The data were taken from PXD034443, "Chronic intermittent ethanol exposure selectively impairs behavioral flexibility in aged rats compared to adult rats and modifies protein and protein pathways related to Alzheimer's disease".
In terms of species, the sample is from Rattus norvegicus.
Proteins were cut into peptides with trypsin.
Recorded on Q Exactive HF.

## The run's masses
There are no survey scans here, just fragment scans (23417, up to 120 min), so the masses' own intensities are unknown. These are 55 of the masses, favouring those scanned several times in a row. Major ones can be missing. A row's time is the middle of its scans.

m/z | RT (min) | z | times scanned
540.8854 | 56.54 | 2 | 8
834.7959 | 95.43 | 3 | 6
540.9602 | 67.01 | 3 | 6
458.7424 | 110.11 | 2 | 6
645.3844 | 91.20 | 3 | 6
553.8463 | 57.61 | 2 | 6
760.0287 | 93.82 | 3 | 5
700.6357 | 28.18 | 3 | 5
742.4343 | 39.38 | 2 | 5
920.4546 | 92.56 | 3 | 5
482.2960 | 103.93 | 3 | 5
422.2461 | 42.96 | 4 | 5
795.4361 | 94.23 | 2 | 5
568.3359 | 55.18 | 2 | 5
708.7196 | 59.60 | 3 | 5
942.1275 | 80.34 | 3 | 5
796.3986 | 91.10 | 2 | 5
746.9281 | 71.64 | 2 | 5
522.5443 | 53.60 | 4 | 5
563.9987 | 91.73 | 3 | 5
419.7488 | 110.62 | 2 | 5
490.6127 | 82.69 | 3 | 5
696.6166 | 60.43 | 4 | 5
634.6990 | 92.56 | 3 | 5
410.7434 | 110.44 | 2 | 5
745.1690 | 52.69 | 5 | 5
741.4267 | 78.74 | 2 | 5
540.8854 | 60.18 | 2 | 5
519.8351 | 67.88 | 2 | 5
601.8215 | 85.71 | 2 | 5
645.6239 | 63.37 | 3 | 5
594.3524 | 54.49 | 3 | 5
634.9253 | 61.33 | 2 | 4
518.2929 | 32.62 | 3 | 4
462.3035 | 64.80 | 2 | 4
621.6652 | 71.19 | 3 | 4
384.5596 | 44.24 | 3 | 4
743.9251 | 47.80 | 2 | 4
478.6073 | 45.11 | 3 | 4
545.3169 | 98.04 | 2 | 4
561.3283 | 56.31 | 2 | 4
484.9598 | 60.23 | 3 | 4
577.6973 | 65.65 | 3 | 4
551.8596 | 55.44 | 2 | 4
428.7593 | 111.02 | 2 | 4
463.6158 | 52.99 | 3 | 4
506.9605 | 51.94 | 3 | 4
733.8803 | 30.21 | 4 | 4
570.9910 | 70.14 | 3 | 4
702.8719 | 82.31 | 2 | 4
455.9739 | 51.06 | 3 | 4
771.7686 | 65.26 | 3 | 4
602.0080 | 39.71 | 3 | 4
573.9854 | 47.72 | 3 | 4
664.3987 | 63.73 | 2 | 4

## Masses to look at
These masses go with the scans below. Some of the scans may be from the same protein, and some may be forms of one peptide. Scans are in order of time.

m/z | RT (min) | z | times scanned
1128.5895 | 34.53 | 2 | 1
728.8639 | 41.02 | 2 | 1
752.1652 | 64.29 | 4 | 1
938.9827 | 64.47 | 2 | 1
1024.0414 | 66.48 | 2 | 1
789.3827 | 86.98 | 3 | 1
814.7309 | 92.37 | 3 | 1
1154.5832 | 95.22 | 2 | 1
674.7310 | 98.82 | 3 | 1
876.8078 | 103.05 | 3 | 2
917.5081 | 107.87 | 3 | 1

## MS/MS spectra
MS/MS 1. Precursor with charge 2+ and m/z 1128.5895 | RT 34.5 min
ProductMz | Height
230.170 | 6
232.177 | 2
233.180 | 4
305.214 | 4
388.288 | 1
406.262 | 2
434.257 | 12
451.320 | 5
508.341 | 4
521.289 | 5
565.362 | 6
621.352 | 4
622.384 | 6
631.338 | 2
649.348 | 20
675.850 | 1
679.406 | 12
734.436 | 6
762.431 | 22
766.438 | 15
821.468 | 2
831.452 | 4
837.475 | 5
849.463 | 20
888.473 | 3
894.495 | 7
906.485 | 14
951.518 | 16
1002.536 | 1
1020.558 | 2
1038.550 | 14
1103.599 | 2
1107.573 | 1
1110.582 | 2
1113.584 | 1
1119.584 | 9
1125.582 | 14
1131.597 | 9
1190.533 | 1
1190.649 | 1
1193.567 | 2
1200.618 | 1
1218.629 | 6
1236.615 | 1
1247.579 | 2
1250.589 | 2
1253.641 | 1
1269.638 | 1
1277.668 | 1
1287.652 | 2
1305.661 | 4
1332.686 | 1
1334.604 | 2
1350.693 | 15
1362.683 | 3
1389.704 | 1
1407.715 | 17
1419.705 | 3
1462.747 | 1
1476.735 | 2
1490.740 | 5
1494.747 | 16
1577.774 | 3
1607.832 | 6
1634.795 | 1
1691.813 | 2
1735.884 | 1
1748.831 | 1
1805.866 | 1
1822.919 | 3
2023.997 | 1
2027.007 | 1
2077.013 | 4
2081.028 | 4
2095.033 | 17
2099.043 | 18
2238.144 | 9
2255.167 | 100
Assignments: {"451.320": "y(1)", "508.341": "y(2)", "565.362": "y(3)", "622.384": "y(4)", "679.406": "y(5)", "766.438": "y(6)", "837.475": "y(7)", "894.495": "y(8)", "951.518": "y(9)", "1038.550": "y(10)", "1125.582": "y(11)", "1253.641": "y(12)", "1350.693": "y(13)", "675.850": "y(13)++", "1407.715": "y(14)", "1494.747": "y(15)", "1607.832": "y(16)", "1735.884": "y(17)", "1822.919": "y(18)", "434.257": "b(1)", "521.289": "b(2)", "649.348": "b(3)", "762.431": "b(4)", "849.463": "b(5)", "906.485": "b(6)", "1131.597": "b(8)", "1218.629": "b(9)", "1305.661": "b(10)", "1362.683": "b(11)", "1419.705": "b(12)", "1490.740": "b(13)", "1577.774": "b(14)", "1634.795": "b(15)", "1691.813": "b(16)", "1748.831": "b(17)", "1805.866": "b(18)", "1107.573": "y(11)-H2O", "1236.615": "y(12)-NH3", "1332.686": "y(13)-H2O", "1389.704": "y(14)-H2O", "1476.735": "y(15)-H2O", "631.338": "b(3)-H2O", "831.452": "b(5)-H2O", "888.473": "b(6)-H2O", "1113.584": "b(8)-H2O", "1200.618": "b(9)-H2O", "1287.652": "b(10)-H2O", "406.262": "a(1)", "621.352": "a(3)", "734.436": "a(4)", "821.468": "a(5)", "1103.599": "a(8)", "1277.668": "a(10)", "1462.747": "a(13)", "1119.584": "prec-H2O++", "305.214": "intact tag"}
Putative peptide: (+304.21)-ESQLSGPQSSGGASGGGGK(+304.21) 99%
Protein: AFG3 like matrix AAA peptidase subunit 2 (Afg3l2, F1LN92)

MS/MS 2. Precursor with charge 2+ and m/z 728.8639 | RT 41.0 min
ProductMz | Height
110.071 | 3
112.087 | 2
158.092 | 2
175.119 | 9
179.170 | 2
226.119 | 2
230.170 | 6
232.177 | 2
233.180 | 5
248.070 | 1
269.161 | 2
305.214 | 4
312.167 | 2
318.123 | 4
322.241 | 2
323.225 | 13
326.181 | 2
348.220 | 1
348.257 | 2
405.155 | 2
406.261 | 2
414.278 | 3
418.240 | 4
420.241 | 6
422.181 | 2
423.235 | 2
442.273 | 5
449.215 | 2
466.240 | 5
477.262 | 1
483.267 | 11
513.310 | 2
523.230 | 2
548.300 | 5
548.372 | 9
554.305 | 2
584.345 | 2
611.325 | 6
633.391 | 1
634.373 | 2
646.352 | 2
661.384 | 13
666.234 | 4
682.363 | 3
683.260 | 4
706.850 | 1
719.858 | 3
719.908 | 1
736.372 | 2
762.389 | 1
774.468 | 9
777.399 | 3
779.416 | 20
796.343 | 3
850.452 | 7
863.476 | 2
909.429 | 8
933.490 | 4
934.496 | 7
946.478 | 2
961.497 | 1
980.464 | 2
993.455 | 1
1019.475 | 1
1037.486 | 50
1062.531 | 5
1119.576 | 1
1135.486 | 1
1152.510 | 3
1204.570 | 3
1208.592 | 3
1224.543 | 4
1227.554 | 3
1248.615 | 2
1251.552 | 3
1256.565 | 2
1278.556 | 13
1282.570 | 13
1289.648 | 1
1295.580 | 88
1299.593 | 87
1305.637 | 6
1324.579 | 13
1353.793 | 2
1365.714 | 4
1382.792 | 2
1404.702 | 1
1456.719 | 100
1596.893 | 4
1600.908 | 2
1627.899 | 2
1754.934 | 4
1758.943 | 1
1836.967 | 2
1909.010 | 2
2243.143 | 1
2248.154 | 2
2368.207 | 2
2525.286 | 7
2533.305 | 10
Assignments: {"175.119": "y(1)", "422.181": "y(3)", "523.230": "y(4)", "683.260": "y(5)", "796.343": "y(6)", "909.429": "y(7)", "980.464": "y(8)", "1037.486": "y(9)", "420.241": "b(1)", "477.262": "b(2)", "548.300": "b(3)", "661.384": "b(4)", "774.468": "b(5)", "934.496": "b(6)", "158.092": "y(1)-NH3", "318.123": "y(2)-NH3", "405.155": "y(3)-NH3", "666.234": "y(5)-NH3", "1019.475": "y(9)-H2O", "633.391": "a(4)", "719.858": "prec-H2O++", "1456.719": "prec", "112.087": "immonium R-NH3", "305.214": "intact tag"}
Putative peptide: (+304.21)-DGALIC(+57.02)TSC(+57.02)R 99%
Protein: Coronin-1A (Coro1a, Q91ZN1)

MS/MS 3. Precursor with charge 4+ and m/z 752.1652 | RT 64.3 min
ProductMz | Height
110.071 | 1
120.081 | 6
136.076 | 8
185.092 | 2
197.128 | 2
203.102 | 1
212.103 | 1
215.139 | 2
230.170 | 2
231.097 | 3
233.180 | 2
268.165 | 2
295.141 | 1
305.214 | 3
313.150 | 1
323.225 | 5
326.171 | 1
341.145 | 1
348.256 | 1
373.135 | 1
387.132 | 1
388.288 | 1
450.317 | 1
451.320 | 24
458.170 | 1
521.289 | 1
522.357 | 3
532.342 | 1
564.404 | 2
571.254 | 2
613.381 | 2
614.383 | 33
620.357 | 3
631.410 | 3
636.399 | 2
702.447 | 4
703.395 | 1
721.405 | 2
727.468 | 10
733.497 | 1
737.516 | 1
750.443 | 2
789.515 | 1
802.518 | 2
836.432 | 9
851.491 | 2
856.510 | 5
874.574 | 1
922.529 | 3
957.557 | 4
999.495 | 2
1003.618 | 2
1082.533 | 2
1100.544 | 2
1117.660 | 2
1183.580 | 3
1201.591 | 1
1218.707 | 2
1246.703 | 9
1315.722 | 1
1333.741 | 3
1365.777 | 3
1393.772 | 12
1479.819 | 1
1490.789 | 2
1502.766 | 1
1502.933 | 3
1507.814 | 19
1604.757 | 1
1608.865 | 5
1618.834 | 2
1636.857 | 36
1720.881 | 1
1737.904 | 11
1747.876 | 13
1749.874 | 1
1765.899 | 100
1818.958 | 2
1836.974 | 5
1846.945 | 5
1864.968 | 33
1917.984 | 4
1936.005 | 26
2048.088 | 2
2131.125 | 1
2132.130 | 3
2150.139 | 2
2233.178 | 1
Assignments: {"451.320": "y(1)", "614.383": "y(2)", "727.468": "y(3)", "856.510": "y(4)", "957.557": "y(5)", "737.516": "b(1)", "874.574": "b(2)", "1003.618": "b(3)", "1117.660": "b(4)", "1246.703": "b(5)", "1393.772": "b(6)", "1507.814": "b(7)", "1636.857": "b(8)", "1765.899": "b(9)", "1864.968": "b(10)", "1936.005": "b(11)", "2150.139": "b(13)", "1490.789": "b(7)-NH3", "1618.834": "b(8)-H2O", "1747.876": "b(9)-H2O", "1846.945": "b(10)-H2O", "1917.984": "b(11)-H2O", "2132.130": "b(13)-H2O", "1218.707": "a(5)", "1365.777": "a(6)", "1479.819": "a(7)", "1608.865": "a(8)", "1737.904": "a(9)", "1836.974": "a(10)", "197.128": "internal-LT-H2O", "203.102": "internal-TE-CO", "215.139": "internal-LT", "231.097": "internal-TE", "373.135": "internal-ENE", "110.071": "immonium H", "120.081": "immonium F", "136.076": "immonium Y", "305.214": "intact tag"}
Putative peptide: (+304.21)-K(+304.21)HENEFNEEVALTEIYK(+304.21) 99%
Protein: Plexin C1 (Plxnc1, A0A8I5ZKT8)

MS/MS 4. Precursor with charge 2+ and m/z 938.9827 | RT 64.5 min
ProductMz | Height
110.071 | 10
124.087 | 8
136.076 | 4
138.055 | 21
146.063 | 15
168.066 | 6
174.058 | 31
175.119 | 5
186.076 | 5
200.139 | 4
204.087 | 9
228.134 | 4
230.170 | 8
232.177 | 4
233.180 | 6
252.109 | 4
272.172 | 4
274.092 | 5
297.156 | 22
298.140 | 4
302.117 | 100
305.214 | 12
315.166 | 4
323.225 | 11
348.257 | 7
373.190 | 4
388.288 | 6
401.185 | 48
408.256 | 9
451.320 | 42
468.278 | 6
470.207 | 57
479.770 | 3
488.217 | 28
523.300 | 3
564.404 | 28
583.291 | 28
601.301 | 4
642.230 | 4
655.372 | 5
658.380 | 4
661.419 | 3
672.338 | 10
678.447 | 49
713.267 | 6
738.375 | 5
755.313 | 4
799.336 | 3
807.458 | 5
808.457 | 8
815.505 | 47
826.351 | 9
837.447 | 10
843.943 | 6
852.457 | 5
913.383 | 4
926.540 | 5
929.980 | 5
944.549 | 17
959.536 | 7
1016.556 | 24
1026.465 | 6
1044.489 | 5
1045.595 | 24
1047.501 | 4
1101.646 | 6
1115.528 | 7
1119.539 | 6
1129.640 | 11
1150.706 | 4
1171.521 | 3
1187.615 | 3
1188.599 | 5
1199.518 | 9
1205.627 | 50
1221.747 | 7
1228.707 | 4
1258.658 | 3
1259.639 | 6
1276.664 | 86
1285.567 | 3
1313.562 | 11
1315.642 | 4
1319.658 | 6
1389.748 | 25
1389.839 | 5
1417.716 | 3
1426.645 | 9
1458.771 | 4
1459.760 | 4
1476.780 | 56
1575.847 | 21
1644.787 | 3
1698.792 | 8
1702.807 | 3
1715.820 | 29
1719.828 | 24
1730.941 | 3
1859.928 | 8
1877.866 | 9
Assignments: {"451.320": "y(1)", "564.404": "y(2)", "678.447": "y(3)", "815.505": "y(4)", "944.549": "y(5)", "1045.595": "y(6)", "523.300": "y(6)++", "1205.627": "y(7)", "1276.664": "y(8)", "1389.748": "y(9)", "1476.780": "y(10)", "1575.847": "y(11)", "852.457": "y(12)++", "174.058": "b(1)", "302.117": "b(2)", "401.185": "b(3)", "488.217": "b(4)", "601.301": "b(5)", "672.338": "b(6)", "1199.518": "b(10)", "1313.562": "b(11)", "1426.645": "b(12)", "661.419": "y(3)-NH3", "926.540": "y(5)-H2O", "1187.615": "y(7)-H2O", "1188.599": "y(7)-NH3", "1258.658": "y(8)-H2O", "1259.639": "y(8)-NH3", "1458.771": "y(10)-H2O", "1459.760": "y(10)-NH3", "843.943": "y(12)-NH3++", "470.207": "b(4)-H2O", "583.291": "b(5)-H2O", "146.063": "a(1)", "373.190": "a(3)", "1171.521": "a(10)", "1285.567": "a(11)", "929.980": "prec-H2O++", "200.139": "internal-QV-CO", "228.134": "internal-QV", "252.109": "internal-HN", "297.156": "internal-QVS-H2O", "315.166": "internal-QVS", "110.071": "immonium H", "305.214": "intact tag"}
Putative peptide: (+42.01)-MQVSIAC(+57.02)TEHNLK(+304.21) 99%
Protein: Voltage-gated potassium channel subunit beta-1 (Kcnab1, P63144)

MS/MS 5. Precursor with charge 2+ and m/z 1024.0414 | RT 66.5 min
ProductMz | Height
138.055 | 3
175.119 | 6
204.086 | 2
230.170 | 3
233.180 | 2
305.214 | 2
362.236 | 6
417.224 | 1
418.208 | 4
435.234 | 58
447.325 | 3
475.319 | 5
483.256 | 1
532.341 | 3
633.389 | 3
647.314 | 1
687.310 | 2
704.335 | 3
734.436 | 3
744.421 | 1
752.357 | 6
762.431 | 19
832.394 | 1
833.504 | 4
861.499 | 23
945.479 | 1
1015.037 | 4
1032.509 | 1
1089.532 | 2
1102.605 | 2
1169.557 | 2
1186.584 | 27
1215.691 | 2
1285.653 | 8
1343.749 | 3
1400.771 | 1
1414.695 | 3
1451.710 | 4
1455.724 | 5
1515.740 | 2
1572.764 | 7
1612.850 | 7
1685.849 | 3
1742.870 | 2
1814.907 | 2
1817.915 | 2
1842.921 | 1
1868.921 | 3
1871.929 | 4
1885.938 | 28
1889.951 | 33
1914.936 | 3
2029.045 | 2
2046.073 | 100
Assignments: {"175.119": "y(1)", "435.234": "y(3)", "647.314": "y(5)", "704.335": "y(6)", "832.394": "y(7)", "945.479": "y(8)", "1032.509": "y(9)", "1089.532": "y(10)", "1186.584": "y(11)", "1285.653": "y(12)", "1414.695": "y(13)", "1515.740": "y(14)", "1572.764": "y(15)", "1685.849": "y(16)", "362.236": "b(1)", "475.319": "b(2)", "532.341": "b(3)", "633.389": "b(4)", "762.431": "b(5)", "861.499": "b(6)", "1102.605": "b(9)", "1215.691": "b(10)", "1343.749": "b(11)", "1400.771": "b(12)", "1612.850": "b(14)", "417.224": "y(3)-H2O", "418.208": "y(3)-NH3", "687.310": "y(6)-NH3", "1169.557": "y(11)-NH3", "744.421": "b(5)-H2O", "447.325": "a(2)", "734.436": "a(5)", "833.504": "a(6)", "1015.037": "prec-H2O++", "483.256": "internal-PGSLQ", "305.214": "intact tag"}
Putative peptide: (+304.21)-GLGTEVPGSLQGPDPYR 99%
Protein: Transmembrane protein 205 (Tmem205, A6JNV8)

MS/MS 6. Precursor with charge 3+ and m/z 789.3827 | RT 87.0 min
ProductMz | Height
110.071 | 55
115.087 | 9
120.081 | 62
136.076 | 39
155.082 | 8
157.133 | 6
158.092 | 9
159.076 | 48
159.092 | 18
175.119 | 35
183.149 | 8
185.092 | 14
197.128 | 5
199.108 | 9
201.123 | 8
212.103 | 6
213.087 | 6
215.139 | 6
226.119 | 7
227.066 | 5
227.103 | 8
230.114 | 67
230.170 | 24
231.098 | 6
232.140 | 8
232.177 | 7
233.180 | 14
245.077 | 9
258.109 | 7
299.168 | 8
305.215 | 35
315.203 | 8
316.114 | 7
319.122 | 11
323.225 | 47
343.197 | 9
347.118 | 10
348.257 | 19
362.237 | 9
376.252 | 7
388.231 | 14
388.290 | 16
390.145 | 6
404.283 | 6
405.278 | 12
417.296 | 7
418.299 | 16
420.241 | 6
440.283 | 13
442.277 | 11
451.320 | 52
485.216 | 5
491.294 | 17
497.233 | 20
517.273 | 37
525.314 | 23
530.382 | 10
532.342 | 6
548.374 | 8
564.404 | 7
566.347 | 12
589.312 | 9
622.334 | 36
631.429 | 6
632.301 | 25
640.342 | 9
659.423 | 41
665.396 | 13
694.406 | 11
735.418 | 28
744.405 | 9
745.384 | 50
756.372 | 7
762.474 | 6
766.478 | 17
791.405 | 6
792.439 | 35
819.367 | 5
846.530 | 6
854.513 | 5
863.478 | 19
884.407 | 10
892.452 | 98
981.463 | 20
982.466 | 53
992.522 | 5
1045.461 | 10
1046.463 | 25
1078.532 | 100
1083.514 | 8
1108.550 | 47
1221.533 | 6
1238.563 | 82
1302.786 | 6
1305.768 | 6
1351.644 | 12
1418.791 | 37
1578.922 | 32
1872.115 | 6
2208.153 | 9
Assignments: {"175.119": "y(1)", "232.140": "y(2)", "442.277": "y(4)", "589.312": "y(5)", "819.367": "y(7)", "1045.461": "y(9)", "491.294": "b(1)", "622.334": "b(2)", "735.418": "b(3)", "792.439": "b(4)", "863.478": "b(5)", "992.522": "b(6)", "158.092": "y(1)-NH3", "525.314": "y(5)-CH4SO", "640.342": "y(6)-CH4SO", "884.407": "y(8)-CH4SO", "981.463": "y(9)-CH4SO", "159.092": "immonium W", "305.215": "intact tag"}
Putative peptide: (+304.21)-WMLGAEDLTPEDDM(+15.99)PIGR 90%
Protein: protein-tyrosine-phosphatase (Ptprd, A0ABK0LD14)

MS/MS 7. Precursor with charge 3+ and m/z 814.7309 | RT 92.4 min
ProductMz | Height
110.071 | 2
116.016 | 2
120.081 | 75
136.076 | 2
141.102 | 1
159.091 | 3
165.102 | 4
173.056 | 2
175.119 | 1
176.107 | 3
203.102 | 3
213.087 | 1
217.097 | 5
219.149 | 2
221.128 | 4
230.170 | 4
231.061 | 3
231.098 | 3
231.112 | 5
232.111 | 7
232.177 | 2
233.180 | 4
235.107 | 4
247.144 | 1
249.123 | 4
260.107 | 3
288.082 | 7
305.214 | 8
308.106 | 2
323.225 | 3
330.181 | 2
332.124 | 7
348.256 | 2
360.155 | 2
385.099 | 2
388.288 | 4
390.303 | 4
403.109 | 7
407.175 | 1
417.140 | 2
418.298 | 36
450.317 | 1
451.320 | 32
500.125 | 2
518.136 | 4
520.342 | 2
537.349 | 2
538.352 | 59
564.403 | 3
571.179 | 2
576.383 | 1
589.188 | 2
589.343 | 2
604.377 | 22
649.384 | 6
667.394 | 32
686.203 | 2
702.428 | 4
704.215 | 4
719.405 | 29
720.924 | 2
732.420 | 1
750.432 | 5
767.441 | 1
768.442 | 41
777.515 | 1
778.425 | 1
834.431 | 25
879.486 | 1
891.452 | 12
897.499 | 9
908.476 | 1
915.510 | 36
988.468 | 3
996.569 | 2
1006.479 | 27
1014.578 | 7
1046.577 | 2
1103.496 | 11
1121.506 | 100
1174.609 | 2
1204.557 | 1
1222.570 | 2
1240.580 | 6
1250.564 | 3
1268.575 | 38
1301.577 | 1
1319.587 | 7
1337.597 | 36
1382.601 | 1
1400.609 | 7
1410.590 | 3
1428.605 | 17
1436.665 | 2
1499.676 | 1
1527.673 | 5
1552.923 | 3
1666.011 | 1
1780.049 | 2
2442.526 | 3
Assignments: {"451.320": "y(1)", "538.352": "y(2)", "667.394": "y(3)", "768.442": "y(4)", "915.510": "y(5)", "1014.578": "y(6)", "1174.609": "y(7)", "418.298": "b(1)", "604.377": "b(2)", "719.405": "b(3)", "834.431": "b(4)", "891.452": "b(5)", "1006.479": "b(6)", "1121.506": "b(7)", "1268.575": "b(8)", "1428.605": "b(9)", "1527.673": "b(10)", "520.342": "y(2)-H2O", "649.384": "y(3)-H2O", "750.432": "y(4)-H2O", "897.499": "y(5)-H2O", "996.569": "y(6)-H2O", "988.468": "b(6)-H2O", "1103.496": "b(7)-H2O", "1250.564": "b(8)-H2O", "1410.590": "b(9)-H2O", "390.303": "a(1)", "576.383": "a(2)", "1240.580": "a(8)", "1400.609": "a(9)", "1499.676": "a(10)", "173.056": "internal-DG", "203.102": "internal-TE-CO", "213.087": "internal-TE-H2O", "219.149": "internal-VF-CO", "221.128": "internal-FT-CO", "231.061": "internal-DD", "231.098": "internal-TE", "231.112": "internal-FT-H2O", "232.111": "internal-C(+57.02)V-CO", "247.144": "internal-VF", "249.123": "internal-FT", "260.107": "internal-C(+57.02)V", "288.082": "internal-DDG", "308.106": "internal-FC(+57.02)", "403.109": "internal-DDGD", "407.175": "internal-FC(+57.02)V", "417.140": "internal-WDD", "120.081": "immonium F", "159.091": "immonium W", "305.214": "intact tag"}
Putative peptide: (+304.21)-IWDDGDDFC(+57.02)VFTESK(+304.21) 99%
Protein: RNA helicase (Dhx57, A0A0G2JZH9)

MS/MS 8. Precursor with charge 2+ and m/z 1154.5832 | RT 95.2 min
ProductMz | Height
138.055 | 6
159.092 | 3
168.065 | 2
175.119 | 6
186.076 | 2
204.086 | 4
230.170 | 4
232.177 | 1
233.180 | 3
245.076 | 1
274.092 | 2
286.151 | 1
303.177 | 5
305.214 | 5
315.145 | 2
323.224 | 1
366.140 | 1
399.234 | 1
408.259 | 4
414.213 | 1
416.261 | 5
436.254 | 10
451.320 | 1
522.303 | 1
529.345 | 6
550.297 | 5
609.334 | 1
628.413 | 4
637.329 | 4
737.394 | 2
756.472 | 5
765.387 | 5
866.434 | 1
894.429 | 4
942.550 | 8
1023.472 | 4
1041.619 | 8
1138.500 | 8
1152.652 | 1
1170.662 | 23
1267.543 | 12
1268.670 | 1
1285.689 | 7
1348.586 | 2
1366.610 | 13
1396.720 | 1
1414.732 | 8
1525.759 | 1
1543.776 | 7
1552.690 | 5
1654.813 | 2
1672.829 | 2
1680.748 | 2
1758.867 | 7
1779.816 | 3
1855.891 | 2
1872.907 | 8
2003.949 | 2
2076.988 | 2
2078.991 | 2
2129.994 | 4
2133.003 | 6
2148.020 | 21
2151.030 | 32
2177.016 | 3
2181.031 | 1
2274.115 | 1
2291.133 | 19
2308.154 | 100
Assignments: {"175.119": "y(1)", "303.177": "y(3)", "416.261": "y(4)", "529.345": "y(5)", "628.413": "y(6)", "756.472": "y(7)", "942.550": "y(8)", "1041.619": "y(9)", "1170.662": "y(10)", "1285.689": "y(11)", "1414.732": "y(12)", "1543.776": "y(13)", "1758.867": "y(15)", "1872.907": "y(16)", "436.254": "b(1)", "550.297": "b(2)", "637.329": "b(3)", "765.387": "b(4)", "894.429": "b(5)", "1023.472": "b(6)", "1138.500": "b(7)", "1267.543": "b(8)", "1366.610": "b(9)", "1552.690": "b(10)", "1680.748": "b(11)", "1779.816": "b(12)", "286.151": "y(3)-NH3", "399.234": "y(4)-NH3", "1152.652": "y(10)-H2O", "1268.670": "y(11)-NH3", "1396.720": "y(12)-H2O", "1525.759": "y(13)-H2O", "1654.813": "y(14)-NH3", "1855.891": "y(16)-NH3", "408.259": "a(1)", "522.303": "a(2)", "609.334": "a(3)", "737.394": "a(4)", "866.434": "a(5)", "2308.154": "prec", "245.076": "internal-ED", "315.145": "internal-WQ", "414.213": "internal-VWQ", "159.092": "immonium W", "305.214": "intact tag"}
Putative peptide: (+304.21)-MNSQEEDEVWQVIIGAR 99%
Protein: Diablo IAP-binding mitochondrial protein (Diablol1, D4A7Z5)

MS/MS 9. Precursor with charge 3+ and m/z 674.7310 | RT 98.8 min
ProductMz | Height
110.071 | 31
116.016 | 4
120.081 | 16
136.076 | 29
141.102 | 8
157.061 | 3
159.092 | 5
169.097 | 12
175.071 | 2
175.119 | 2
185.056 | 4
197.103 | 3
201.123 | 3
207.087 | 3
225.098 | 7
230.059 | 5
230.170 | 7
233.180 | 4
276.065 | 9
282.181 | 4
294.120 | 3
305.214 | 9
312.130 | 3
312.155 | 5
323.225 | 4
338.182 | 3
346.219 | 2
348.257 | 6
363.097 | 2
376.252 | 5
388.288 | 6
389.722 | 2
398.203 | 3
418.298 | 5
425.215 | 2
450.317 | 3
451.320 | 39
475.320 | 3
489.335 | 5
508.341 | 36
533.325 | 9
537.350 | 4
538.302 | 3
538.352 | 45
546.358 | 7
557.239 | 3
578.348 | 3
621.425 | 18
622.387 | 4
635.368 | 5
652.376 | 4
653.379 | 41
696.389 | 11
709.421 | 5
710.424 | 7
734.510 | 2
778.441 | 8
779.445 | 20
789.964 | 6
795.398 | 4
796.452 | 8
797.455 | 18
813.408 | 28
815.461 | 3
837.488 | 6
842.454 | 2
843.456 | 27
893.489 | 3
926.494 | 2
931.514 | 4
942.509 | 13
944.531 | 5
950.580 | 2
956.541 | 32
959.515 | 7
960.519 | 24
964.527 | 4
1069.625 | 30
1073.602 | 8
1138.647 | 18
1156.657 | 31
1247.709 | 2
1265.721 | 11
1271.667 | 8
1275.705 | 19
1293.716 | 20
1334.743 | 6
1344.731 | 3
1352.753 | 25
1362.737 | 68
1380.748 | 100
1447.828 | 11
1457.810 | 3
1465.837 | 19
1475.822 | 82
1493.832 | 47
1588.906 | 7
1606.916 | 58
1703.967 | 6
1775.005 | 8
Assignments: {"451.320": "y(1)", "508.341": "y(2)", "621.425": "y(3)", "734.510": "y(4)", "950.580": "y(6)", "376.252": "b(1)", "489.335": "b(2)", "546.358": "b(3)", "709.421": "b(4)", "796.452": "b(5)", "959.515": "b(6)", "815.461": "y(12)-NH3++", "778.441": "b(5)-H2O", "348.257": "a(1)", "136.076": "immonium Y", "305.214": "intact tag"}
Putative peptide: (+304.21)-ALGYSYLESLLGK(+304.21) 90%
Protein: ubiquitinyl hydrolase 1 (Otub2, A0A8I6G7I8)

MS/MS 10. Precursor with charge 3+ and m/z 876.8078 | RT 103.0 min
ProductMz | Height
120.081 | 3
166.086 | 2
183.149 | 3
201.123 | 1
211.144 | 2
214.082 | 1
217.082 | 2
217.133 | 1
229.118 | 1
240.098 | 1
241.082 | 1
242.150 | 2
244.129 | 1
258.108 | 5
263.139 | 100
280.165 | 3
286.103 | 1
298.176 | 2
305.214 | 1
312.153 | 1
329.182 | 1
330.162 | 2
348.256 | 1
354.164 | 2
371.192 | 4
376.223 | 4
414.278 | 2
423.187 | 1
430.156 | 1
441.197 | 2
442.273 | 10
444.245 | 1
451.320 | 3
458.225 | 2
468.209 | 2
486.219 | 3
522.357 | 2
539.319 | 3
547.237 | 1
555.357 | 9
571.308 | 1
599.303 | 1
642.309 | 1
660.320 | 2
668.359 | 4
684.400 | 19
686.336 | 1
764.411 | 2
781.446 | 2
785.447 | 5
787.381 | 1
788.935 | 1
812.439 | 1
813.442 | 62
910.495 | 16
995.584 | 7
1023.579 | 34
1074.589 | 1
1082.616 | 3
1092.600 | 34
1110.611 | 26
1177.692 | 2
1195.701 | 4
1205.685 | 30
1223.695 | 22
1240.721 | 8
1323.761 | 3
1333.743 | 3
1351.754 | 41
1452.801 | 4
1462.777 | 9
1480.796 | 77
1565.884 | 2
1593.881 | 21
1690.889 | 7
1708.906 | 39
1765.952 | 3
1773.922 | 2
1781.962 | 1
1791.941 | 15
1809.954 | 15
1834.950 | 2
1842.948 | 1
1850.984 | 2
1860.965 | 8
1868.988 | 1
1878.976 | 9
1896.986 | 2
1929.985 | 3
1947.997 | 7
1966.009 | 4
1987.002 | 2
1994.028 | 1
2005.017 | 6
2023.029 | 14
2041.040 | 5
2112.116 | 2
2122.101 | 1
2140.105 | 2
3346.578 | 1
Assignments: {"166.086": "y(1)", "263.139": "y(2)", "376.223": "y(3)", "442.273": "b(1)", "555.357": "b(2)", "684.400": "b(3)", "813.442": "b(4)", "910.495": "b(5)", "1023.579": "b(6)", "1110.611": "b(7)", "1223.695": "b(8)", "1351.754": "b(9)", "1480.796": "b(10)", "1593.881": "b(11)", "1708.906": "b(12)", "1809.954": "b(13)", "1896.986": "b(14)", "2041.040": "b(16)", "2140.105": "b(17)", "1092.600": "b(7)-H2O", "1205.685": "b(8)-H2O", "1333.743": "b(9)-H2O", "1462.777": "b(10)-H2O", "788.935": "b(11)-NH3++", "1690.889": "b(12)-H2O", "1791.941": "b(13)-H2O", "1878.976": "b(14)-H2O", "1966.009": "b(15)-H2O", "2023.029": "b(16)-H2O", "2122.101": "b(17)-H2O", "414.278": "a(1)", "785.447": "a(4)", "995.584": "a(6)", "1082.616": "a(7)", "1195.701": "a(8)", "1323.761": "a(9)", "1452.801": "a(10)", "1565.884": "a(11)", "1781.962": "a(13)", "1868.988": "a(14)", "2112.116": "a(17)", "183.149": "internal-PL-CO", "201.123": "internal-LS", "211.144": "internal-PL", "217.082": "internal-DT", "229.118": "internal-LD", "240.098": "internal-QE-H2O", "242.150": "internal-LQ", "244.129": "internal-SGV", "258.108": "internal-QE", "280.165": "internal-PLS-H2O", "298.176": "internal-PLS", "329.182": "internal-SLQ", "371.192": "internal-LQE", "458.225": "internal-SLQE", "486.219": "internal-QELD", "539.319": "internal-PLSLQ", "668.359": "internal-PLSLQE", "120.081": "immonium F", "305.214": "intact tag"}
Putative peptide: (+304.21)-HLEEPLSLQELDTSSGVLLPF 99%
Protein: Coronin-1A (Coro1a, Q91ZN1)

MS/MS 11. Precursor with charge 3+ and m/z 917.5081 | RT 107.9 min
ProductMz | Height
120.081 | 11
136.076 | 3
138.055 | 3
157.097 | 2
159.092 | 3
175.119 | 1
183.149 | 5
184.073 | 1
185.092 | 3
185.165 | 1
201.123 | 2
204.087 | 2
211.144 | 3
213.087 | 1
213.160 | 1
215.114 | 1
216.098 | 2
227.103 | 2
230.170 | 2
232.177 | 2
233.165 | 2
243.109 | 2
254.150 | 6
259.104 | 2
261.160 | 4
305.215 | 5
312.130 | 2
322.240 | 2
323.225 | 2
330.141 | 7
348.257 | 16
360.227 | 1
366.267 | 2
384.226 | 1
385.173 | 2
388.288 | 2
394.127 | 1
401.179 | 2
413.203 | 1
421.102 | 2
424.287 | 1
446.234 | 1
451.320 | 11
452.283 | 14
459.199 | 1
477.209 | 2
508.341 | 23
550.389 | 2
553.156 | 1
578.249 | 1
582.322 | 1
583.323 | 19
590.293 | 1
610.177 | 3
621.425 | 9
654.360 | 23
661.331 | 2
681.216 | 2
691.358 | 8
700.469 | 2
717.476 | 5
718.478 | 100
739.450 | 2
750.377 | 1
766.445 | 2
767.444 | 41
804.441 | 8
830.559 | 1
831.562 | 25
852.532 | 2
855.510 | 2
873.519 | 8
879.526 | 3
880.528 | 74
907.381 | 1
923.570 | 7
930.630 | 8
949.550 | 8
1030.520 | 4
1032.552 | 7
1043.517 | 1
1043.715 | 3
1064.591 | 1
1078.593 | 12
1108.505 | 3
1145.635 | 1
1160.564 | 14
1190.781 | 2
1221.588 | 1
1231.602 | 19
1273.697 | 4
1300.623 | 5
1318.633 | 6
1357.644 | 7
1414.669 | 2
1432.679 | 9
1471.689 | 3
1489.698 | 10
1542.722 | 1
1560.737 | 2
Assignments: {"451.320": "y(1)", "508.341": "y(2)", "621.425": "y(3)", "718.478": "y(4)", "831.562": "y(5)", "930.630": "y(6)", "1043.715": "y(7)", "1190.781": "y(8)", "452.283": "b(1)", "583.323": "b(2)", "654.360": "b(3)", "767.444": "b(4)", "880.528": "b(5)", "1160.564": "b(7)", "1231.602": "b(8)", "1318.633": "b(9)", "1432.679": "b(11)", "1489.698": "b(12)", "1560.737": "b(13)", "700.469": "y(4)-H2O", "1300.623": "b(9)-H2O", "1357.644": "b(10)-H2O", "1414.669": "b(11)-H2O", "1471.689": "b(12)-H2O", "1542.722": "b(13)-H2O", "424.287": "a(1)", "739.450": "a(4)", "852.532": "a(5)", "183.149": "internal-LP-CO", "185.165": "internal-LV-CO", "211.144": "internal-LP", "213.160": "internal-LV", "216.098": "internal-ASG", "233.165": "internal-FL-CO", "243.109": "internal-GGGA", "259.104": "internal-SGGG", "261.160": "internal-FL", "360.227": "internal-FLV", "394.127": "internal-IC(+47.98)E", "120.081": "immonium F", "305.215": "intact tag"}
Putative peptide: (+304.21)-FMALIC(+47.98)EASGGGAFLVLPLGK(+304.21) 90%
Protein: Coronin-1A (Coro1a, Q91ZN1)

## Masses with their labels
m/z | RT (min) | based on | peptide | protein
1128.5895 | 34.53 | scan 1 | (+304.21)-ESQLSGPQSSGGASGGGGK(+304.21) | Afg3l2
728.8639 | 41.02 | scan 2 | (+304.21)-DGALIC(+57.02)TSC(+57.02)R | Coro1a
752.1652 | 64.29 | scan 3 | (+304.21)-K(+304.21)HENEFNEEVALTEIYK(+304.21) | Plxnc1
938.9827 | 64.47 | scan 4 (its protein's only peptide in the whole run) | (+42.01)-MQVSIAC(+57.02)TEHNLK(+304.21) | Kcnab1 (rests on one peptide)
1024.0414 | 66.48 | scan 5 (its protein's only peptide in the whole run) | (+304.21)-GLGTEVPGSLQGPDPYR | Tmem205 (rests on one peptide)
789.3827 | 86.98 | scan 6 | (+304.21)-WMLGAEDLTPEDDM(+15.99)PIGR | Ptprd
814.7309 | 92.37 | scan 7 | (+304.21)-IWDDGDDFC(+57.02)VFTESK(+304.21) | Dhx57
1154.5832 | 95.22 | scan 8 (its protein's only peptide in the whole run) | (+304.21)-MNSQEEDEVWQVIIGAR | Diablol1 (rests on one peptide)
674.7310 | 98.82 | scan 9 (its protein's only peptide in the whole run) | (+304.21)-ALGYSYLESLLGK(+304.21) | Otub2 (rests on one peptide)
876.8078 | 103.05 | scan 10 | (+304.21)-HLEEPLSLQELDTSSGVLLPF | Coro1a
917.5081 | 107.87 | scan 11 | (+304.21)-FMALIC(+47.98)EASGGGAFLVLPLGK(+304.21) | Coro1a

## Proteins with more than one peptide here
- Scans 2, 10 and 11: 3 peptides of Coronin-1A (Coro1a, Q91ZN1). These scans cover residues 46-66, 187-196 and 254-274 of its 461 residues.